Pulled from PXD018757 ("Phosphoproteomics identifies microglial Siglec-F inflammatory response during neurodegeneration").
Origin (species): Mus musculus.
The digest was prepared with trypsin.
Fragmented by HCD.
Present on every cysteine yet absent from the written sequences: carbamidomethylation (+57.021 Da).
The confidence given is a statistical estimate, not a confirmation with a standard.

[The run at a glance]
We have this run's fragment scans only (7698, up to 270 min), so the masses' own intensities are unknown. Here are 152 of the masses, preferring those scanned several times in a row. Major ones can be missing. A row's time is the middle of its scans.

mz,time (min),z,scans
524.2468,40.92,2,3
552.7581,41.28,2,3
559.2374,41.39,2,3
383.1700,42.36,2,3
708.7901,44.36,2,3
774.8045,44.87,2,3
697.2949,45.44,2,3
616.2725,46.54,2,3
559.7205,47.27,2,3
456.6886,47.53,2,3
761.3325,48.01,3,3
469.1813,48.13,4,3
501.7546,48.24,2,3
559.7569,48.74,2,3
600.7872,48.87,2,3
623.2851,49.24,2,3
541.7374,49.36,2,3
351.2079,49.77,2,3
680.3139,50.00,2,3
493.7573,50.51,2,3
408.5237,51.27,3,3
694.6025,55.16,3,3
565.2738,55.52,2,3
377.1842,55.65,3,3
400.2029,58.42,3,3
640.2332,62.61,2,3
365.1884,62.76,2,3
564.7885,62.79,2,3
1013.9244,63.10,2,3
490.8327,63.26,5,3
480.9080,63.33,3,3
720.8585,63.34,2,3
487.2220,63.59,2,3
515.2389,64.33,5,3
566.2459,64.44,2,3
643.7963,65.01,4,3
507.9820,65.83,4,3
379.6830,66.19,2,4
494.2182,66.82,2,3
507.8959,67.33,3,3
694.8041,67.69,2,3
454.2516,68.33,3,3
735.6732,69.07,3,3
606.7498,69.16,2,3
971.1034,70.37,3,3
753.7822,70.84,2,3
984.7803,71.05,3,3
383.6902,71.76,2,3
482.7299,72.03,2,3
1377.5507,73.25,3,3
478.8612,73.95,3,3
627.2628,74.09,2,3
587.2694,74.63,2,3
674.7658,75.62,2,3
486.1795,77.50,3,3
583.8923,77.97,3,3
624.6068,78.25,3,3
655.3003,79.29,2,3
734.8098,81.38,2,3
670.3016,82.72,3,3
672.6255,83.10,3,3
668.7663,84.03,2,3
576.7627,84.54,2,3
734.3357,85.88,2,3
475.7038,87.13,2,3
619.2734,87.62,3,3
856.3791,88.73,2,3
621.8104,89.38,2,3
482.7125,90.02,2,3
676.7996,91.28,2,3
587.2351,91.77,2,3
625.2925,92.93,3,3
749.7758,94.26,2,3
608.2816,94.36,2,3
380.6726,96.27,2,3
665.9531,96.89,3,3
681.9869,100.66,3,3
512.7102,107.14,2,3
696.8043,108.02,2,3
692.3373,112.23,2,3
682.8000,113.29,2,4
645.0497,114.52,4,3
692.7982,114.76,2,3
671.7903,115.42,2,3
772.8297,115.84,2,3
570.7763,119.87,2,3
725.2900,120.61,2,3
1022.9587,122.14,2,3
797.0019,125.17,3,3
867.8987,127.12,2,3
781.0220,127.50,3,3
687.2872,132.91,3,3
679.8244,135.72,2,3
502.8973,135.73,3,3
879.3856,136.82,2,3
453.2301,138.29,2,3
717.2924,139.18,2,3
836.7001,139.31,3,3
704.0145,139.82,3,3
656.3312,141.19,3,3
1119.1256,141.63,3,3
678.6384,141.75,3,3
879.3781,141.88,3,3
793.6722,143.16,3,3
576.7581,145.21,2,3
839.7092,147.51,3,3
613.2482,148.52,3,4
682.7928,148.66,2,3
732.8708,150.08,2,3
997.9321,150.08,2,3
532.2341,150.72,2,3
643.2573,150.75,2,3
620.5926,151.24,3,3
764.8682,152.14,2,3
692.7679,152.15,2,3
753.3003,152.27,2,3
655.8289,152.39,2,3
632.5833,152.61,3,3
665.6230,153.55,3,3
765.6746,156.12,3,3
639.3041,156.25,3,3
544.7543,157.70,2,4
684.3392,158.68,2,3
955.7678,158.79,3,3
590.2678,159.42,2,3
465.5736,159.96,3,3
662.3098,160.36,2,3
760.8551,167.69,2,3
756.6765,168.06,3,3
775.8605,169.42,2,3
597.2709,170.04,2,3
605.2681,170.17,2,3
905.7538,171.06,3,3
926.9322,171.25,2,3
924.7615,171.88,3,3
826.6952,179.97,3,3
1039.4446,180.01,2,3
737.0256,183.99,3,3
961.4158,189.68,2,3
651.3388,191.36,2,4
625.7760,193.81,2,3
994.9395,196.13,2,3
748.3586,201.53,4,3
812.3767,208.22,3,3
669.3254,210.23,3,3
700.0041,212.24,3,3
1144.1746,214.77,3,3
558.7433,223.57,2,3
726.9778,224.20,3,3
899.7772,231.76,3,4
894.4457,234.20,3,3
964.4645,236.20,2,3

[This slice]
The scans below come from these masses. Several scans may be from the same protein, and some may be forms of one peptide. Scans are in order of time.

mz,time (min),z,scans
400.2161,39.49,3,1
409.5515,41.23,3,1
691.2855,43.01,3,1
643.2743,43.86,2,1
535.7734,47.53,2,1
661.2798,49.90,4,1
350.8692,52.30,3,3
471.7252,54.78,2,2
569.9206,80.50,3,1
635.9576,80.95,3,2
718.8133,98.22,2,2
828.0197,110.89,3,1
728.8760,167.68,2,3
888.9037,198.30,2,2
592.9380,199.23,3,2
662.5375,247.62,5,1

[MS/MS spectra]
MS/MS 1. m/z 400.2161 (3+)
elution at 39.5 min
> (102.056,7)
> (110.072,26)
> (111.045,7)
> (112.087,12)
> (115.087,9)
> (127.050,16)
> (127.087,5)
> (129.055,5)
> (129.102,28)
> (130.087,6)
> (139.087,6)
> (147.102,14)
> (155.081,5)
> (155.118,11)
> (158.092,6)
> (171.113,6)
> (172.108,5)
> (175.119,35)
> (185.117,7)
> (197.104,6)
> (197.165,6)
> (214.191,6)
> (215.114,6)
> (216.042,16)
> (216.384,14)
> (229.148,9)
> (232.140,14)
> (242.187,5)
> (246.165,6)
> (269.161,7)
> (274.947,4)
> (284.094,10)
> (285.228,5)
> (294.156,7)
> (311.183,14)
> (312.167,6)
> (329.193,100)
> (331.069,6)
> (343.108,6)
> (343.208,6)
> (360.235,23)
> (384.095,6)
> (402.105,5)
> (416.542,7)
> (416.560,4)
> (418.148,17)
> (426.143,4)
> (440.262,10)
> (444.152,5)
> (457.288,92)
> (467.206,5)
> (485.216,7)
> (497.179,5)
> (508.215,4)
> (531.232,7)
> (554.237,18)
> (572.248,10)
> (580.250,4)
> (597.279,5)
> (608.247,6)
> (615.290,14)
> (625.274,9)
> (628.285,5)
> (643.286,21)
Sequences that fit:
1. KLY[Phospho]SAVPGRK [very high]
Assignments: 112.087 is imm(R-NH3), 129.102 is y(1)-H2O, 130.087 is y(1)-NH3, 172.108 is y(3)-NH3 2+, 214.191 is a(2), 216.042 is imm(Y(ph)), 229.148 is y(4) 2+, 242.187 is b(2), 311.183 is int. PGR, 343.208 is y(3)-NH3, 360.235 is y(3), 384.095 is int. Y[Phospho]SA-H2O, 402.105 is int. Y[Phospho]SA, 426.143 is int. LY[Phospho]S-H2O, 440.262 is y(4)-NH3, 444.152 is int. LY[Phospho]S, 457.288 is y(4), 467.206 is b(3)-H2O, 485.216 is b(3), 554.237 is b(4)-H2O, 572.248 is b(4), 615.290 is a(5), 625.274 is b(5)-H2O, 643.286 is b(5)

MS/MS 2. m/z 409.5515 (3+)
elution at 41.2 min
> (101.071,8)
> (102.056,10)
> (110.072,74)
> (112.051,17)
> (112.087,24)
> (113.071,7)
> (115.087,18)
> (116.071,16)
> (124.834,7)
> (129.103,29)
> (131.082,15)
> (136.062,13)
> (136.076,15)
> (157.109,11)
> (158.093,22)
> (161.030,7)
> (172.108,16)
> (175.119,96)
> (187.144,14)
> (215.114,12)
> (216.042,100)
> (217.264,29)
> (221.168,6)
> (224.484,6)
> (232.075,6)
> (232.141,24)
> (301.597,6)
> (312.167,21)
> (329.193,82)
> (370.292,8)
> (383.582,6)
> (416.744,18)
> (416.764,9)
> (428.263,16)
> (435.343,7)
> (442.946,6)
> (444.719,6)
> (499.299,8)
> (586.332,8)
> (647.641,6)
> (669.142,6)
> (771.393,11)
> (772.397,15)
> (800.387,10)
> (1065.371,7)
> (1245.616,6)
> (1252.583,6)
Sequences that fit:
1. RKLY[Phospho]SAVPGR [high]
Assignments: 112.087 is imm(R-NH3), 136.076 is imm(Y), 157.109 is y(1)-H2O, 158.093 is y(1)-NH3, 175.119 is y(1), 215.114 is y(2)-NH3, 216.042 is imm(Y(ph)), 232.141 is y(2), 312.167 is y(3)-NH3, 329.193 is y(3), 370.292 is a(3), 428.263 is y(4), 499.299 is y(5), 586.332 is y(6)

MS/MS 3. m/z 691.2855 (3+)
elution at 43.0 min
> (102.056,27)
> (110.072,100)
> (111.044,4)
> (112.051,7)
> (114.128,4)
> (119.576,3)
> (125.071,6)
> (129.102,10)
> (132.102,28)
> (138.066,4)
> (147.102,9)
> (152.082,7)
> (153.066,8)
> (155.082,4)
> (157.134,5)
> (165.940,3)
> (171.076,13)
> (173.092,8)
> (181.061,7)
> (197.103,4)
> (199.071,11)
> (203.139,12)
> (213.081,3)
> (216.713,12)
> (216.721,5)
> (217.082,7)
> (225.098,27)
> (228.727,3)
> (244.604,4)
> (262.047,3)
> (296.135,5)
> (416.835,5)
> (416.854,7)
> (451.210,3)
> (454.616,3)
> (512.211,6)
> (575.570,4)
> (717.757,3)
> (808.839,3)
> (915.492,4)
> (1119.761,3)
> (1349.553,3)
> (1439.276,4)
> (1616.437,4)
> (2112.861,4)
Sequences that fit:
1. HSATDKRDSEEES[Phospho]ESTAL [very low]
2. HSATDKRDSEEESES[Phospho]TAL [very low]
3. HSATDKRDSEEESEST[Phospho]AL [very low]
4. HSATDKRDS[Phospho]EEESESTAL [very low]
Positional isomers that this scan does not fully resolve.
Assignments (first sequence): 102.056 is imm(E), 110.072 is imm(H), 132.102 is y(1), 155.082 is int. AT-H2O, 173.092 is int. AT, 197.103 is a(2), 199.071 is int. TD-H2O, 203.139 is y(2), 217.082 is int. TD, 225.098 is b(2), 296.135 is b(3), 512.211 is b(5)

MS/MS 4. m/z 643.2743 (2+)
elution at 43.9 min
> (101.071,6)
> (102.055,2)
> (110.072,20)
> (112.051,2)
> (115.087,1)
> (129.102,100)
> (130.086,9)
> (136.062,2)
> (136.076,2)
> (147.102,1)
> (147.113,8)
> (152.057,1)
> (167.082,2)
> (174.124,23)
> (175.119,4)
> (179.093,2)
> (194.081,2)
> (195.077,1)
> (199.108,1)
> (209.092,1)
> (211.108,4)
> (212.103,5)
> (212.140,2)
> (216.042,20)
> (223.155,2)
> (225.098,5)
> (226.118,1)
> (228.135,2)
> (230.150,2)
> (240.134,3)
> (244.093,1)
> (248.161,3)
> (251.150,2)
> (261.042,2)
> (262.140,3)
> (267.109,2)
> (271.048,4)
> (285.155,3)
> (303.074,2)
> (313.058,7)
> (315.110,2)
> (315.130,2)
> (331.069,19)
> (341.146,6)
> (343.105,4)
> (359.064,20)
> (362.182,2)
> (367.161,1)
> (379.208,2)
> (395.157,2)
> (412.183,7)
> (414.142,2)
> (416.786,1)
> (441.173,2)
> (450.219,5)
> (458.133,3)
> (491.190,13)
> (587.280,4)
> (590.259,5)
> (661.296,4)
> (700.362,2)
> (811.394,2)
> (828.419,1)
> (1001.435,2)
Sequences that fit:
1. DY[Phospho]VQLHSTDK [very high]
Assignments: 101.071 is imm(Q), 110.072 is imm(H), 129.102 is y(1)-H2O, 130.086 is y(1)-NH3, 136.076 is imm(Y), 147.113 is y(1), 216.042 is imm(Y(ph)), 262.140 is y(2), 331.069 is a(2), 359.064 is b(2), 379.208 is int. QLH, 441.173 is int. HSTD, 450.219 is y(4), 458.133 is b(3), 587.280 is y(5), 700.362 is y(6), 811.394 is y(7)-NH3, 828.419 is y(7)

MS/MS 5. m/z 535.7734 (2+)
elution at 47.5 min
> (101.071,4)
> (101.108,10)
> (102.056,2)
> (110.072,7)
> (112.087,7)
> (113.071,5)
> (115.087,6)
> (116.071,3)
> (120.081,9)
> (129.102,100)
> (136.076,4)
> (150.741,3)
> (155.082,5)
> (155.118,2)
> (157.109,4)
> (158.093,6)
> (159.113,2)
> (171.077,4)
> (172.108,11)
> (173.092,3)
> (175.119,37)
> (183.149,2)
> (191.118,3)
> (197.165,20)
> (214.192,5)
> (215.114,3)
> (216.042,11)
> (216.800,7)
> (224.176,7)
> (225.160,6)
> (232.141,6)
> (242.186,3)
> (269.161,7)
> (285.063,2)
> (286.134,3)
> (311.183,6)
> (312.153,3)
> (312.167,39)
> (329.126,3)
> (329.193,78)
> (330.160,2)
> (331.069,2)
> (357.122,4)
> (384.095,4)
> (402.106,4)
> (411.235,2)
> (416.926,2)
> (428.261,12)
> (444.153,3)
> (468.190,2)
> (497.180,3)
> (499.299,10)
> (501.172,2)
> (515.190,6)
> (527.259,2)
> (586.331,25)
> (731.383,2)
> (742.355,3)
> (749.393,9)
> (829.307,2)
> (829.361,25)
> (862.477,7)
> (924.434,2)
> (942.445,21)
Compared with scan 1, this peptide measures about 128.09 Da lighter. The peaks in common include that scan's b(2). Moved by the same mass: that scan's y(3) to 232.141 (y(2) here), y(4) to 329.193 (y(3) here).
Sequences that fit:
1. KLY[Phospho]SAVPGR [very high]
Assignments: 101.108 is a(1), 112.087 is imm(R-NH3), 136.076 is imm(Y), 155.082 is int. PG, 157.109 is y(1)-H2O, 158.093 is y(1)-NH3, 175.119 is y(1), 214.192 is a(2), 215.114 is y(2)-NH3, 216.042 is imm(Y(ph)), 224.176 is b(2)-H2O, 225.160 is b(2)-NH3, 232.141 is y(2), 242.186 is b(2), 311.183 is y(3)-H2O, 312.167 is y(3)-NH3, 329.126 is int. LY[Phospho]-CO, 329.193 is y(3), 331.069 is int. Y[Phospho]S, 357.122 is int. LY[Phospho], 384.095 is int. Y[Phospho]SA-H2O, 402.106 is int. Y[Phospho]SA, 411.235 is y(4)-NH3, 428.261 is y(4), 444.153 is int. LY[Phospho]S, 468.190 is b(3)-NH3, 499.299 is y(5), 501.172 is int. Y[Phospho]SAV, 515.190 is int. LY[Phospho]SA, 527.259 is prec-NH3 2+, 586.331 is y(6), 742.355 is b(6), 829.361 is y(7), 924.434 is y(8)-H2O, 942.445 is y(8)

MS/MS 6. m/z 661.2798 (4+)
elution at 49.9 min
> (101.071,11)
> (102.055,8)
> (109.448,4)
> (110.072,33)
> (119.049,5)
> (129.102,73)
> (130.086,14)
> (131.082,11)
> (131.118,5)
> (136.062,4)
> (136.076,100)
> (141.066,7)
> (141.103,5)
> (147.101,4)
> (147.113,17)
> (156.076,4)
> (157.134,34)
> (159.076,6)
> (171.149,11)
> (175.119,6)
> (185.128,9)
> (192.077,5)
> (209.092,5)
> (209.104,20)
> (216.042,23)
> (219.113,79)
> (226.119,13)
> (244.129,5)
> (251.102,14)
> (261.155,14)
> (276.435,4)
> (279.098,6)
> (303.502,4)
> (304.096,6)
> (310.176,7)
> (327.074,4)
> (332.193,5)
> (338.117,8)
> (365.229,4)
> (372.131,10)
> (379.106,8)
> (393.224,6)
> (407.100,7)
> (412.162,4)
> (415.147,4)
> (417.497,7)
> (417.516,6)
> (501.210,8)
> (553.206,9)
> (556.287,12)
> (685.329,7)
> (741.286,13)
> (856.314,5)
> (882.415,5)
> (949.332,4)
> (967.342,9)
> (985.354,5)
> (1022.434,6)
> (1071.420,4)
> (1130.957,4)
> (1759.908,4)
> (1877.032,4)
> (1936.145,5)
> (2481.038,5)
Sequences that fit:
1. AIAHYEQSADY[Phospho]YKGEESNSSANK [low]
2. AIAHYEQSADYY[Phospho]KGEESNSSANK [very low]
3. AIAHYEQS[Phospho]ADYYKGEESNSSANK [very low]
Positional isomers that this scan does not fully resolve.
Assignments (first sequence): 101.071 is imm(Q), 102.055 is imm(E), 110.072 is imm(H), 129.102 is y(1)-H2O, 130.086 is y(1)-NH3, 131.082 is y(2) 2+, 136.076 is imm(Y), 147.113 is y(1), 157.134 is a(2), 185.128 is b(2), 216.042 is imm(Y(ph)), 244.129 is y(2)-NH3, 261.155 is y(2), 332.193 is y(3), 365.229 is a(4), 393.224 is b(4), 501.210 is int. AHYE, 556.287 is b(5), 685.329 is b(6), 882.415 is b(8)-H2O, 1022.434 is y(10)

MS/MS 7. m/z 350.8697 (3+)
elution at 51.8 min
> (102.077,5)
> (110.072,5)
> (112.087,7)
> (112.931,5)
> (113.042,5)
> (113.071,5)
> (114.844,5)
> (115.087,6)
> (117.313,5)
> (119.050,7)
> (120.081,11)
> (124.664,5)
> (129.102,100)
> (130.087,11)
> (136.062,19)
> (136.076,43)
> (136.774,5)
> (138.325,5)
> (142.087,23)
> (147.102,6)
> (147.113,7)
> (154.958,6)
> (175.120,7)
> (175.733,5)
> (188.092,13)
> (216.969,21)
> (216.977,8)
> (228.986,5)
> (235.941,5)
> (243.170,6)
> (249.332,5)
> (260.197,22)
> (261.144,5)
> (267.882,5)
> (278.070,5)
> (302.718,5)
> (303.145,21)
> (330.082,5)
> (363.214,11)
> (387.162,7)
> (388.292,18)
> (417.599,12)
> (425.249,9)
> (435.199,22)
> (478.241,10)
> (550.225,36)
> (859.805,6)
Sequences that fit: unidentified

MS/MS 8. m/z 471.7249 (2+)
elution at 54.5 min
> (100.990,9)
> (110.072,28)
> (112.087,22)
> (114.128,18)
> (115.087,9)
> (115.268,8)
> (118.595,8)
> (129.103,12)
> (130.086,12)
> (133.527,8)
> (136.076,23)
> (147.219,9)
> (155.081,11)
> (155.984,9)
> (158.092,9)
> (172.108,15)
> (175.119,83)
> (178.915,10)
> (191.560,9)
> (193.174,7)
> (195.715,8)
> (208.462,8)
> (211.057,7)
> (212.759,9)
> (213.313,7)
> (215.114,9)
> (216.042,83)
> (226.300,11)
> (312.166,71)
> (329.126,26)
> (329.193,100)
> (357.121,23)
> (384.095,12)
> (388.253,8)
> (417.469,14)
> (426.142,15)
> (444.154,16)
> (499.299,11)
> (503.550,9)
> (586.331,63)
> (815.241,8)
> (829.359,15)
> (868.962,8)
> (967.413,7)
Compared with scan 5, the neutral mass is about 128.10 Da lighter. Shared peaks include scan 5's y(1), y(3), y(5), y(6) and y(7).
Sequences that fit:
1. LY[Phospho]SAVPGR [very high]
Assignments: 112.087 is imm(R-NH3), 136.076 is imm(Y), 155.081 is int. PG, 158.092 is y(1)-NH3, 175.119 is y(1), 215.114 is y(2)-NH3, 216.042 is imm(Y(ph)), 312.166 is y(3)-NH3, 329.126 is a(2), 329.193 is y(3), 357.121 is b(2), 426.142 is b(3)-H2O, 444.154 is b(3), 499.299 is y(5), 586.331 is y(6), 829.359 is y(7)

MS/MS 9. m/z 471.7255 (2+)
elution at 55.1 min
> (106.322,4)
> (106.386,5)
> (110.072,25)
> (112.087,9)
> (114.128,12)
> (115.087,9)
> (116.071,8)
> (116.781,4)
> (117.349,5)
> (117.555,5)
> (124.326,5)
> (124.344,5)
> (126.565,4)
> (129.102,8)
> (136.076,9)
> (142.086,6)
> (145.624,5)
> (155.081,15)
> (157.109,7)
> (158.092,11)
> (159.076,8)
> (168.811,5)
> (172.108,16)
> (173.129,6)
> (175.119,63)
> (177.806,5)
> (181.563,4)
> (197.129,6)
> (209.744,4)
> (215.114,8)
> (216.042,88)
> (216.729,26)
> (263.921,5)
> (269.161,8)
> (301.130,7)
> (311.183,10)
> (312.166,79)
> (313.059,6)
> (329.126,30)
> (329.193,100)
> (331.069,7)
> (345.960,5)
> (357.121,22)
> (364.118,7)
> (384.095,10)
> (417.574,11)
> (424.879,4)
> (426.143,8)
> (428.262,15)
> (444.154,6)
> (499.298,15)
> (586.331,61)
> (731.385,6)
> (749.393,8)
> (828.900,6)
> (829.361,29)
Same precursor as scan 8. The peaks in common include that scan's b(2), b(3), y(1), y(3), y(5), y(6) and y(7).
Sequences that fit:
1. LY[Phospho]SAVPGR [very high]
Assignments: 112.087 is imm(R-NH3), 136.076 is imm(Y), 155.081 is int. PG, 157.109 is y(1)-H2O, 158.092 is y(1)-NH3, 159.076 is int. SA, 175.119 is y(1), 197.129 is int. VP, 215.114 is y(2)-NH3, 216.042 is imm(Y(ph)), 311.183 is y(3)-H2O, 312.166 is y(3)-NH3, 313.059 is int. Y[Phospho]S-H2O, 329.126 is a(2), 329.193 is y(3), 331.069 is int. Y[Phospho]S, 357.121 is b(2), 426.143 is b(3)-H2O, 428.262 is y(4), 444.154 is b(3), 499.298 is y(5), 586.331 is y(6), 829.361 is y(7)

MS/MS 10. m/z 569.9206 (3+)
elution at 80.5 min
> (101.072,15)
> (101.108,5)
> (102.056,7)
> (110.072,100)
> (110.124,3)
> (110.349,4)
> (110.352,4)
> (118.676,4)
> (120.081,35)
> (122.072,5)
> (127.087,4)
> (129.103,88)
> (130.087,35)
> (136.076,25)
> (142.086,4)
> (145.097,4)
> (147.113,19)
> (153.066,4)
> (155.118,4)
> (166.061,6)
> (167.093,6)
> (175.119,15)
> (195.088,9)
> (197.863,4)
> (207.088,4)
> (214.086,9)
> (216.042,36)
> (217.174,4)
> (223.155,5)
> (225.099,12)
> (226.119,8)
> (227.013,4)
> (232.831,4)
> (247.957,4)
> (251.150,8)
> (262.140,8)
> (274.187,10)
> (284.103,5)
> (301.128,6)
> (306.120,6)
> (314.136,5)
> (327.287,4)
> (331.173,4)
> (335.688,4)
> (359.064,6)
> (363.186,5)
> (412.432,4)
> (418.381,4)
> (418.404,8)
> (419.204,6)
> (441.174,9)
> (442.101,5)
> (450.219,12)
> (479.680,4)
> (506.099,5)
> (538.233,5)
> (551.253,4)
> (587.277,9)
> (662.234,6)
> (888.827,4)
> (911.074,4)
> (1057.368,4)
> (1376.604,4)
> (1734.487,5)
Compared with scan 4, this peptide measures about 422.21 Da heavier. Recurring here: scan 4's y(1), y(2), y(4) and y(5).
Sequences that fit:
1. KFM[Oxidation]DY[Phospho]VQLHSTDK [very high]
Assignments: 101.072 is imm(Q), 101.108 is a(1), 110.072 is imm(H), 120.081 is imm(F), 129.103 is y(1)-H2O, 130.087 is y(1)-NH3, 136.076 is imm(Y), 147.113 is y(1), 216.042 is imm(Y(ph)), 262.140 is y(2), 363.186 is y(3), 441.174 is int. HSTD, 450.219 is y(4), 506.099 is int. M[Oxidation]DY[Phospho], 538.233 is b(4), 587.277 is y(5)

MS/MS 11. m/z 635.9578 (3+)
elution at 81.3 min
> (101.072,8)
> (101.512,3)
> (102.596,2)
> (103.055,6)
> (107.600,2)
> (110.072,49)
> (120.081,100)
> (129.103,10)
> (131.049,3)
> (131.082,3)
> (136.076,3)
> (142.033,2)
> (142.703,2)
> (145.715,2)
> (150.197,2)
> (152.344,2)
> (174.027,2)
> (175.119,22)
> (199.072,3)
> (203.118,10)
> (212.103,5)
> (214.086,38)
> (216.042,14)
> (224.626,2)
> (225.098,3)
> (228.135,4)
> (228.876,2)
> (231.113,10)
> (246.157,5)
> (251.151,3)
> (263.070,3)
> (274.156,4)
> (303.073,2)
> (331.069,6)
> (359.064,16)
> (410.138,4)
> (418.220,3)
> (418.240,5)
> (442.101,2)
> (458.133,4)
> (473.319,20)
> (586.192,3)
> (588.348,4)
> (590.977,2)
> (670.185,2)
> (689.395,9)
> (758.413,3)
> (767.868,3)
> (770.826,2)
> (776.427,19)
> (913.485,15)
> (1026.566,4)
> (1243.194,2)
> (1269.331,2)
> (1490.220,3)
Sequences that fit:
1. FM[Oxidation]DY[Phospho]VQLHSTDKVAR [very high]
Assignments: 101.072 is imm(Q), 110.072 is imm(H), 120.081 is imm(F), 136.076 is imm(Y), 175.119 is y(1), 216.042 is imm(Y(ph)), 225.098 is int. HS, 228.135 is int. VQ, 231.113 is b(2)-CH4SO, 246.157 is y(2), 251.151 is int. LH, 263.070 is int. M[Oxidation]D, 331.069 is int. DY[Phospho]-CO, 359.064 is int. DY[Phospho], 410.138 is b(3), 458.133 is int. DY[Phospho]V, 473.319 is y(4), 586.192 is int. DY[Phospho]VQ, 588.348 is y(5), 689.395 is y(6), 758.413 is y(7)-H2O, 776.427 is y(7), 913.485 is y(8), 1026.566 is y(9)

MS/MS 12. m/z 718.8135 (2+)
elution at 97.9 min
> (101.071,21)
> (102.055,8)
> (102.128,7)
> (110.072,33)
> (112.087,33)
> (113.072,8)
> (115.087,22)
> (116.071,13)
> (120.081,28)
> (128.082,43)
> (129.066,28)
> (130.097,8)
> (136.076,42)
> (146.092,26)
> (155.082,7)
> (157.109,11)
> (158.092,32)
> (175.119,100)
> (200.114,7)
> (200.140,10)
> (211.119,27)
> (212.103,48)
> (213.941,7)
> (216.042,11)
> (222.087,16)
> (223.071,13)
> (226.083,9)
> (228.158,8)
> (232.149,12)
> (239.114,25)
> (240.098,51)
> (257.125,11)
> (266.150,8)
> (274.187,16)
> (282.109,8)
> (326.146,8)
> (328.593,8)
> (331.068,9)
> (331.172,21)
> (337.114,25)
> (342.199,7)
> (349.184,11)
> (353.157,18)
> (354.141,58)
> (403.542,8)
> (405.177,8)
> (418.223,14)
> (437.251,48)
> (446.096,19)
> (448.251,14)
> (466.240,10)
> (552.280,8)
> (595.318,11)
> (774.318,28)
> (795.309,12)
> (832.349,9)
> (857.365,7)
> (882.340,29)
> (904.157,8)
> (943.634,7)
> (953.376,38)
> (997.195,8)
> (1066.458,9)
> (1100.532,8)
Sequences that fit:
1. QQNLASY[Phospho]DYVR [very high]
Assignments: 101.071 is a(1), 112.087 is imm(R-NH3), 136.076 is imm(Y), 157.109 is y(1)-H2O, 158.092 is y(1)-NH3, 175.119 is y(1), 216.042 is imm(Y(ph)), 239.114 is b(2)-H2O, 240.098 is b(2)-NH3, 257.125 is b(2), 274.187 is y(2), 331.068 is int. SY[Phospho], 353.157 is b(3)-H2O, 354.141 is b(3)-NH3, 437.251 is y(3), 446.096 is int. SY[Phospho]D, 466.240 is b(4)-H2O, 552.280 is y(4), 795.309 is y(5), 882.340 is y(6), 953.376 is y(7), 1066.458 is y(8)

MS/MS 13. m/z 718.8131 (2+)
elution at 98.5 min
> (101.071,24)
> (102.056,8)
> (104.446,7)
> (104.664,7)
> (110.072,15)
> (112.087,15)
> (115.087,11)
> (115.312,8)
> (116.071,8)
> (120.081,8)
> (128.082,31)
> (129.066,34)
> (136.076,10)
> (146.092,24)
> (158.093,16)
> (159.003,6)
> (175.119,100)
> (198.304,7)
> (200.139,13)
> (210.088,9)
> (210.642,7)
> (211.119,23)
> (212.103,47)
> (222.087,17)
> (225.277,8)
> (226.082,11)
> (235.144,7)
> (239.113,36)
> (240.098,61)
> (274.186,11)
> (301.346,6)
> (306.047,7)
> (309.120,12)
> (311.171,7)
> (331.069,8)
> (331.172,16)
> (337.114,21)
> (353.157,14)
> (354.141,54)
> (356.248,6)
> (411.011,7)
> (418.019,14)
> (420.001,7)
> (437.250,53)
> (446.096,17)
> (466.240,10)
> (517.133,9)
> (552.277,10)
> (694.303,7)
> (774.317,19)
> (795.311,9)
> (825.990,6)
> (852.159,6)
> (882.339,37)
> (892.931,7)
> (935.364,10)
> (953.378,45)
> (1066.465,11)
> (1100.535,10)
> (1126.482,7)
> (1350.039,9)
Same precursor as scan 12. Shared peaks include that scan's y(1), y(2), y(3), y(4), y(5), y(6), y(7) and y(8).
Sequences that fit:
1. QQNLASY[Phospho]DYVR [very high]
Assignments: 101.071 is a(1), 112.087 is imm(R-NH3), 136.076 is imm(Y), 158.093 is y(1)-NH3, 175.119 is y(1), 239.113 is b(2)-H2O, 240.098 is b(2)-NH3, 274.186 is y(2), 331.069 is int. SY[Phospho], 353.157 is b(3)-H2O, 354.141 is b(3)-NH3, 437.250 is y(3), 446.096 is int. SY[Phospho]D, 466.240 is b(4)-H2O, 517.133 is int. ASY[Phospho]D, 552.277 is y(4), 795.311 is y(5), 882.339 is y(6), 935.364 is y(7)-H2O, 953.378 is y(7), 1066.465 is y(8)

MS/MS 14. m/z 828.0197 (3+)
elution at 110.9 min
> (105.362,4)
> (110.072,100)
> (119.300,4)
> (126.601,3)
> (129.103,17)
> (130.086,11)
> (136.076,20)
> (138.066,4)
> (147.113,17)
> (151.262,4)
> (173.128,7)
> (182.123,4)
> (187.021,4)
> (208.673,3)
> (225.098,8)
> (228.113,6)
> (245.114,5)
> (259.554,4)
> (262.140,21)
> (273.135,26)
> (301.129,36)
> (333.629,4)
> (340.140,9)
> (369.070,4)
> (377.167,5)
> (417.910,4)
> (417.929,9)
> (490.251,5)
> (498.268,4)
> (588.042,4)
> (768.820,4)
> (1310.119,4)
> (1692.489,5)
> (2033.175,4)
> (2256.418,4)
Sequences that fit:
1. HYTVGSY[Phospho]DSLTSHSDYVIDDK [very low]
2. HYTVGSYDSLTSHS[Phospho]DYVIDDK [very low]
3. HYTVGSYDSLTSHSDY[Phospho]VIDDK [very low]
4. HYTVGSYDSLTS[Phospho]HSDYVIDDK [very low]
Positional isomers that this scan does not fully resolve.
Assignments (first sequence): 110.072 is imm(H), 129.103 is y(1)-H2O, 130.086 is y(1)-NH3, 136.076 is imm(Y), 147.113 is y(1), 225.098 is int. SH, 245.114 is y(2)-NH3, 262.140 is y(2), 273.135 is a(2), 301.129 is b(2), 377.167 is y(3), 490.251 is y(4)

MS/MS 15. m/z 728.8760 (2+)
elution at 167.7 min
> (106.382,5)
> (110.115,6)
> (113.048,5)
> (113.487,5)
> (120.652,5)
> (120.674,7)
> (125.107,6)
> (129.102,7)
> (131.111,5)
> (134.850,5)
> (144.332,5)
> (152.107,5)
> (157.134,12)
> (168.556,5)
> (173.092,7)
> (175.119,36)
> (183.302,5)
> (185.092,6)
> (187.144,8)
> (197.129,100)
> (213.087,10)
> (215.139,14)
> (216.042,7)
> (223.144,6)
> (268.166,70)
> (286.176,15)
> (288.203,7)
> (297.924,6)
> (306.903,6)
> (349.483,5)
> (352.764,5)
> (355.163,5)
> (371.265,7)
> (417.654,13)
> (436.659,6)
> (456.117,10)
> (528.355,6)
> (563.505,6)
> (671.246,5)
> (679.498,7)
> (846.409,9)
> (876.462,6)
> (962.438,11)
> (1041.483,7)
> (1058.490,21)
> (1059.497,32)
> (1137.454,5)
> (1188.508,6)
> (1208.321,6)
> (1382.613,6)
Sequences that fit:
1. LTALPDY[Phospho]TLTLR [high]
Assignments: 173.092 is int. TA, 175.119 is y(1), 185.092 is int. PD-CO, 187.144 is a(2), 197.129 is b(2)-H2O, 213.087 is int. PD, 215.139 is b(2), 216.042 is imm(Y(ph)), 268.166 is b(3)-H2O, 286.176 is b(3), 288.203 is y(2), 456.117 is int. PDY[Phospho], 846.409 is y(6), 1058.490 is y(8)

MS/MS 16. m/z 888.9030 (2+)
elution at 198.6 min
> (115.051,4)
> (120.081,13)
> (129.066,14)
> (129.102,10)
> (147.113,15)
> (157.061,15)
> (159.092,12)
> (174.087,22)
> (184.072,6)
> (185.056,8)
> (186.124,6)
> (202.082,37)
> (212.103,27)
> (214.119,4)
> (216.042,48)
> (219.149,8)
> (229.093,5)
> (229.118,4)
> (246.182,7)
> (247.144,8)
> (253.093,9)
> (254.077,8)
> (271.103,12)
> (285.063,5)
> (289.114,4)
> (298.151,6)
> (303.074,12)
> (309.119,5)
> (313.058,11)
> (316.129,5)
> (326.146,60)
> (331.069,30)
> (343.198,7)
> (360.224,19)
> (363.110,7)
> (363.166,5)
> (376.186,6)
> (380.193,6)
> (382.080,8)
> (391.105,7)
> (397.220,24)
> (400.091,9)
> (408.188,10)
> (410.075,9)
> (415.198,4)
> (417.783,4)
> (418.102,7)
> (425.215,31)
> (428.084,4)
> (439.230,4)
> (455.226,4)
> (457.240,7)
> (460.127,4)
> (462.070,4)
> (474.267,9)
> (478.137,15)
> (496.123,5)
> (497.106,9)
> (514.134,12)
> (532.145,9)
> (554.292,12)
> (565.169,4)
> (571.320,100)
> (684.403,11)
Sequences that fit:
1. NSSY[Phospho]FVEWIPNNVK [very high]
Assignments: 120.081 is imm(F), 129.102 is y(1)-H2O, 147.113 is y(1), 159.092 is imm(W), 174.087 is a(2), 184.072 is b(2)-H2O, 185.056 is b(2)-NH3, 202.082 is b(2), 216.042 is imm(Y(ph)), 246.182 is y(2), 271.103 is b(3)-H2O, 289.114 is b(3), 326.146 is int. PNN, 343.198 is y(3)-NH3, 360.224 is y(3), 376.186 is int. FVE, 400.091 is int. SSY[Phospho]-H2O, 415.198 is int. VEW, 418.102 is int. SSY[Phospho], 425.215 is int. PNNV, 439.230 is int. IPNN, 457.240 is y(4)-NH3, 460.127 is int. SY[Phospho]F-H2O, 474.267 is y(4), 478.137 is int. SY[Phospho]F, 514.134 is b(4)-H2O, 532.145 is b(4), 554.292 is y(5)-NH3, 565.169 is int. SSY[Phospho]F, 571.320 is y(5), 684.403 is y(6)

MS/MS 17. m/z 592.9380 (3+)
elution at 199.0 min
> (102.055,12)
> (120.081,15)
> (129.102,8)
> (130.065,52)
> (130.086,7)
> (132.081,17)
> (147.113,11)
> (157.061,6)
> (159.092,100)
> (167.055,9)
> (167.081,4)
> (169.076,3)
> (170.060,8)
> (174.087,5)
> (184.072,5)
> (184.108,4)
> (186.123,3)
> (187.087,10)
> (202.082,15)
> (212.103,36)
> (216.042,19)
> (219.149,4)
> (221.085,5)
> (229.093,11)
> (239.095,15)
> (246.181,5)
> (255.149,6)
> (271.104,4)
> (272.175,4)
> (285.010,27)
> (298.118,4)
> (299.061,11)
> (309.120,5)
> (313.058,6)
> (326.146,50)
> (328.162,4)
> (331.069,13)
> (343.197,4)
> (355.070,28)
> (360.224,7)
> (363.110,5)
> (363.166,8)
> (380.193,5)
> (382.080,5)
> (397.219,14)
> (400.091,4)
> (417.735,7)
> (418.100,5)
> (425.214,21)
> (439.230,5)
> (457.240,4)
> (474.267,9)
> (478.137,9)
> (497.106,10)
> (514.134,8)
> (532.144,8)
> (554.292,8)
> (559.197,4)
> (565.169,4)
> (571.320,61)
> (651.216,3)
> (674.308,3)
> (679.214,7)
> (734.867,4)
Same neutral mass as scan 16, at another charge and at about the same time. Recurring here: that scan's b(2), b(4), y(1), y(2), y(3), y(4) and y(5).
Sequences that fit:
1. NSSY[Phospho]FVEWIPNNVK [very high]
Assignments: 102.055 is imm(E), 120.081 is imm(F), 129.102 is y(1)-H2O, 130.086 is y(1)-NH3, 147.113 is y(1), 159.092 is imm(W), 174.087 is a(2), 184.072 is b(2)-H2O, 202.082 is b(2), 216.042 is imm(Y(ph)), 246.181 is y(2), 271.104 is b(3)-H2O, 326.146 is int. PNN, 328.162 is int. NNV, 343.197 is y(3)-NH3, 360.224 is y(3), 400.091 is int. SSY[Phospho]-H2O, 418.100 is int. SSY[Phospho], 425.214 is int. PNNV, 439.230 is int. IPNN, 457.240 is y(4)-NH3, 474.267 is y(4), 478.137 is int. SY[Phospho]F, 514.134 is b(4)-H2O, 532.144 is b(4), 554.292 is y(5)-NH3, 565.169 is int. SSY[Phospho]F, 571.320 is y(5), 651.216 is a(5), 679.214 is b(5)

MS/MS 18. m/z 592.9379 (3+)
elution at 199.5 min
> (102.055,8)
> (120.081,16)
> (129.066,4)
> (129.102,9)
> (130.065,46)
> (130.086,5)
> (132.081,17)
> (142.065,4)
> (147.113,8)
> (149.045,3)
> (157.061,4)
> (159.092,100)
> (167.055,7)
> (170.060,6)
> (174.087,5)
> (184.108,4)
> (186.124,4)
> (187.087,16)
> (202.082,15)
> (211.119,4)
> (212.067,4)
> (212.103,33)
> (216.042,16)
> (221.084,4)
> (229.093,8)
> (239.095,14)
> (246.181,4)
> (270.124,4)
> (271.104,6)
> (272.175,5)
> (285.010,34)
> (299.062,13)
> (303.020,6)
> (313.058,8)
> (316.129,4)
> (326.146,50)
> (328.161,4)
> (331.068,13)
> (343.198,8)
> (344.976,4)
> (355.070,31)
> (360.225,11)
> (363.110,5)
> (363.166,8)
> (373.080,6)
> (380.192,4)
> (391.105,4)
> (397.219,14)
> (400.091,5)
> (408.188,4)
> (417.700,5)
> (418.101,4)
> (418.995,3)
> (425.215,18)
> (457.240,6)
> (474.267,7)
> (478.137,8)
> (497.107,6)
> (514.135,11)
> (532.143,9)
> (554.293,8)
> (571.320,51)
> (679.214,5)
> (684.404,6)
Same precursor as scan 17. The peaks in common include scan 17's b(2), b(4), b(5), y(1), y(2), y(3), y(4) and y(5).
Sequences that fit:
1. NSSY[Phospho]FVEWIPNNVK [very high]
Assignments: 102.055 is imm(E), 120.081 is imm(F), 129.102 is y(1)-H2O, 130.086 is y(1)-NH3, 147.113 is y(1), 159.092 is imm(W), 174.087 is a(2), 202.082 is b(2), 216.042 is imm(Y(ph)), 246.181 is y(2), 271.104 is b(3)-H2O, 326.146 is int. PNN, 328.161 is int. NNV, 343.198 is y(3)-NH3, 360.225 is y(3), 400.091 is int. SSY[Phospho]-H2O, 418.101 is int. SSY[Phospho], 425.215 is int. PNNV, 457.240 is y(4)-NH3, 474.267 is y(4), 478.137 is int. SY[Phospho]F, 514.135 is b(4)-H2O, 532.143 is b(4), 554.293 is y(5)-NH3, 571.320 is y(5), 679.214 is b(5), 684.404 is y(6)

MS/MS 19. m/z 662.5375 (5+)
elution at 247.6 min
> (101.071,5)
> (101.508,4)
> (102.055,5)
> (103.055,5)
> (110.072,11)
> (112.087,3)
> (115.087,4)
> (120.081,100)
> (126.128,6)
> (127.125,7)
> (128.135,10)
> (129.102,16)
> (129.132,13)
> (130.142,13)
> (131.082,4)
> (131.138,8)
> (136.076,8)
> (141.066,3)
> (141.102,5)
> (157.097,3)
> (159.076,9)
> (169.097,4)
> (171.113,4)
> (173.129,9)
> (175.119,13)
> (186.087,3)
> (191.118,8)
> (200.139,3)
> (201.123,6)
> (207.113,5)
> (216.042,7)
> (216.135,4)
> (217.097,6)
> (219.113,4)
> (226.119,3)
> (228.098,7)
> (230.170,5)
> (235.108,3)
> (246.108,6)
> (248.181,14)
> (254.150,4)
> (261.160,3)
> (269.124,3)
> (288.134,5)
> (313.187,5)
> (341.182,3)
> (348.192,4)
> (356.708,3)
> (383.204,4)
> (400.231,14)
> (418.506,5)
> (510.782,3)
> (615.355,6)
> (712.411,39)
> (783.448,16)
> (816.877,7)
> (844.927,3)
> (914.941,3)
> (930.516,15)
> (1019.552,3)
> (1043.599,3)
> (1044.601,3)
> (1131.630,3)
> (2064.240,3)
Sequences that fit:
1. RRPRPSGPDS[Phospho]PYANLGAFSASLFAPSKPQR via the M+1 peak [low]
2. RRPRPSGPDSPY[Phospho]ANLGAFSASLFAPSKPQR via the M+1 peak [very low]
3. RRPRPSGPDSPYANLGAFS[Phospho]ASLFAPSKPQR via the M+1 peak [very low]
4. RRPRPSGPDSPYANLGAFSAS[Phospho]LFAPSKPQR via the M+1 peak [very low]
Positional isomers that this scan does not fully resolve.
Assignments (first sequence): 101.071 is imm(Q), 112.087 is imm(R-NH3), 120.081 is imm(F), 131.082 is int. SA-CO, 136.076 is imm(Y), 141.066 is int. SA-H2O, 141.102 is int. AP-CO, 159.076 is int. SA, 169.097 is int. AP, 171.113 is int. LG, 173.129 is int. SL-CO, 175.119 is y(1), 186.087 is int. AN, 191.118 is int. AF-CO, 201.123 is int. SL, 207.113 is int. YA-CO, 216.135 is int. SK, 219.113 is int. AF, 226.119 is int. PQ, 228.098 is int. SAS-H2O, 235.108 is int. YA, 246.108 is int. SAS, 261.160 is int. LF, 313.187 is int. PSK, 348.192 is y(6)-NH3 2+, 356.708 is y(6) 2+, 383.204 is y(3)-NH3, 400.231 is y(3), 615.355 is y(5), 712.411 is y(6), 783.448 is y(7), 930.516 is y(8), 1019.552 is b(9), 1043.599 is y(9), 1044.601 is y(9) M+1

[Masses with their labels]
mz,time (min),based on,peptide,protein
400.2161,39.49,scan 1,KLY[Phospho]SAVPGRK,Shank3
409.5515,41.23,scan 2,RKLY[Phospho]SAVPGR,Shank3 (or a close relative)
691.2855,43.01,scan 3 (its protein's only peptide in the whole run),HSATDKRDSEEES[Phospho]ESTAL (site uncertain),Arhgap44 (rests on one peptide)
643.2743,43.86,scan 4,DY[Phospho]VQLHSTDK,Shank3
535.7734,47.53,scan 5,KLY[Phospho]SAVPGR,Shank3 (or a close relative)
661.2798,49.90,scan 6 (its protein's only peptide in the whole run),AIAHYEQSADY[Phospho]YKGEESNSSANK (site uncertain),Napb (or a close relative) (rests on one peptide)
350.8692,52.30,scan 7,not assigned,-
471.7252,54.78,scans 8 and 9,LY[Phospho]SAVPGR,Shank3 (or a close relative)
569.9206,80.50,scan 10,KFM[Oxidation]DY[Phospho]VQLHSTDK,Shank3
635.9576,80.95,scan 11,FM[Oxidation]DY[Phospho]VQLHSTDKVAR,Shank3
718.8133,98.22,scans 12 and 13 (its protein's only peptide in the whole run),QQNLASY[Phospho]DYVR,Plec (rests on one peptide)
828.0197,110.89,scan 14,HYTVGSY[Phospho]DSLTSHSDYVIDDK (only a guess),"Shank3, if the peptide is right"
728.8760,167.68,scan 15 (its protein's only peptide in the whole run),LTALPDY[Phospho]TLTLR,Nlgn3 (rests on one peptide)
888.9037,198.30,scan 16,NSSY[Phospho]FVEWIPNNVK,Tubb2a (or a close relative)
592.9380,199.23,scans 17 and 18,NSSY[Phospho]FVEWIPNNVK,Tubb2a (or a close relative)
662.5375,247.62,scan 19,RRPRPSGPDS[Phospho]PYANLGAFSASLFAPSKPQR via the M+1 peak (site uncertain),Shank3

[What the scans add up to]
- Scans 1, 2, 4, 5, 8, 9, 10, 11 and 19: 8 peptides of SH3 and multiple ankyrin repeat domains protein 3 (Shank3, Q4ACU6). These scans cover residues 118-133, 464-474 and 919-948 of its 1730 residues. 3 of the peptides could also come from a close relative. Scan 14 may belong here too.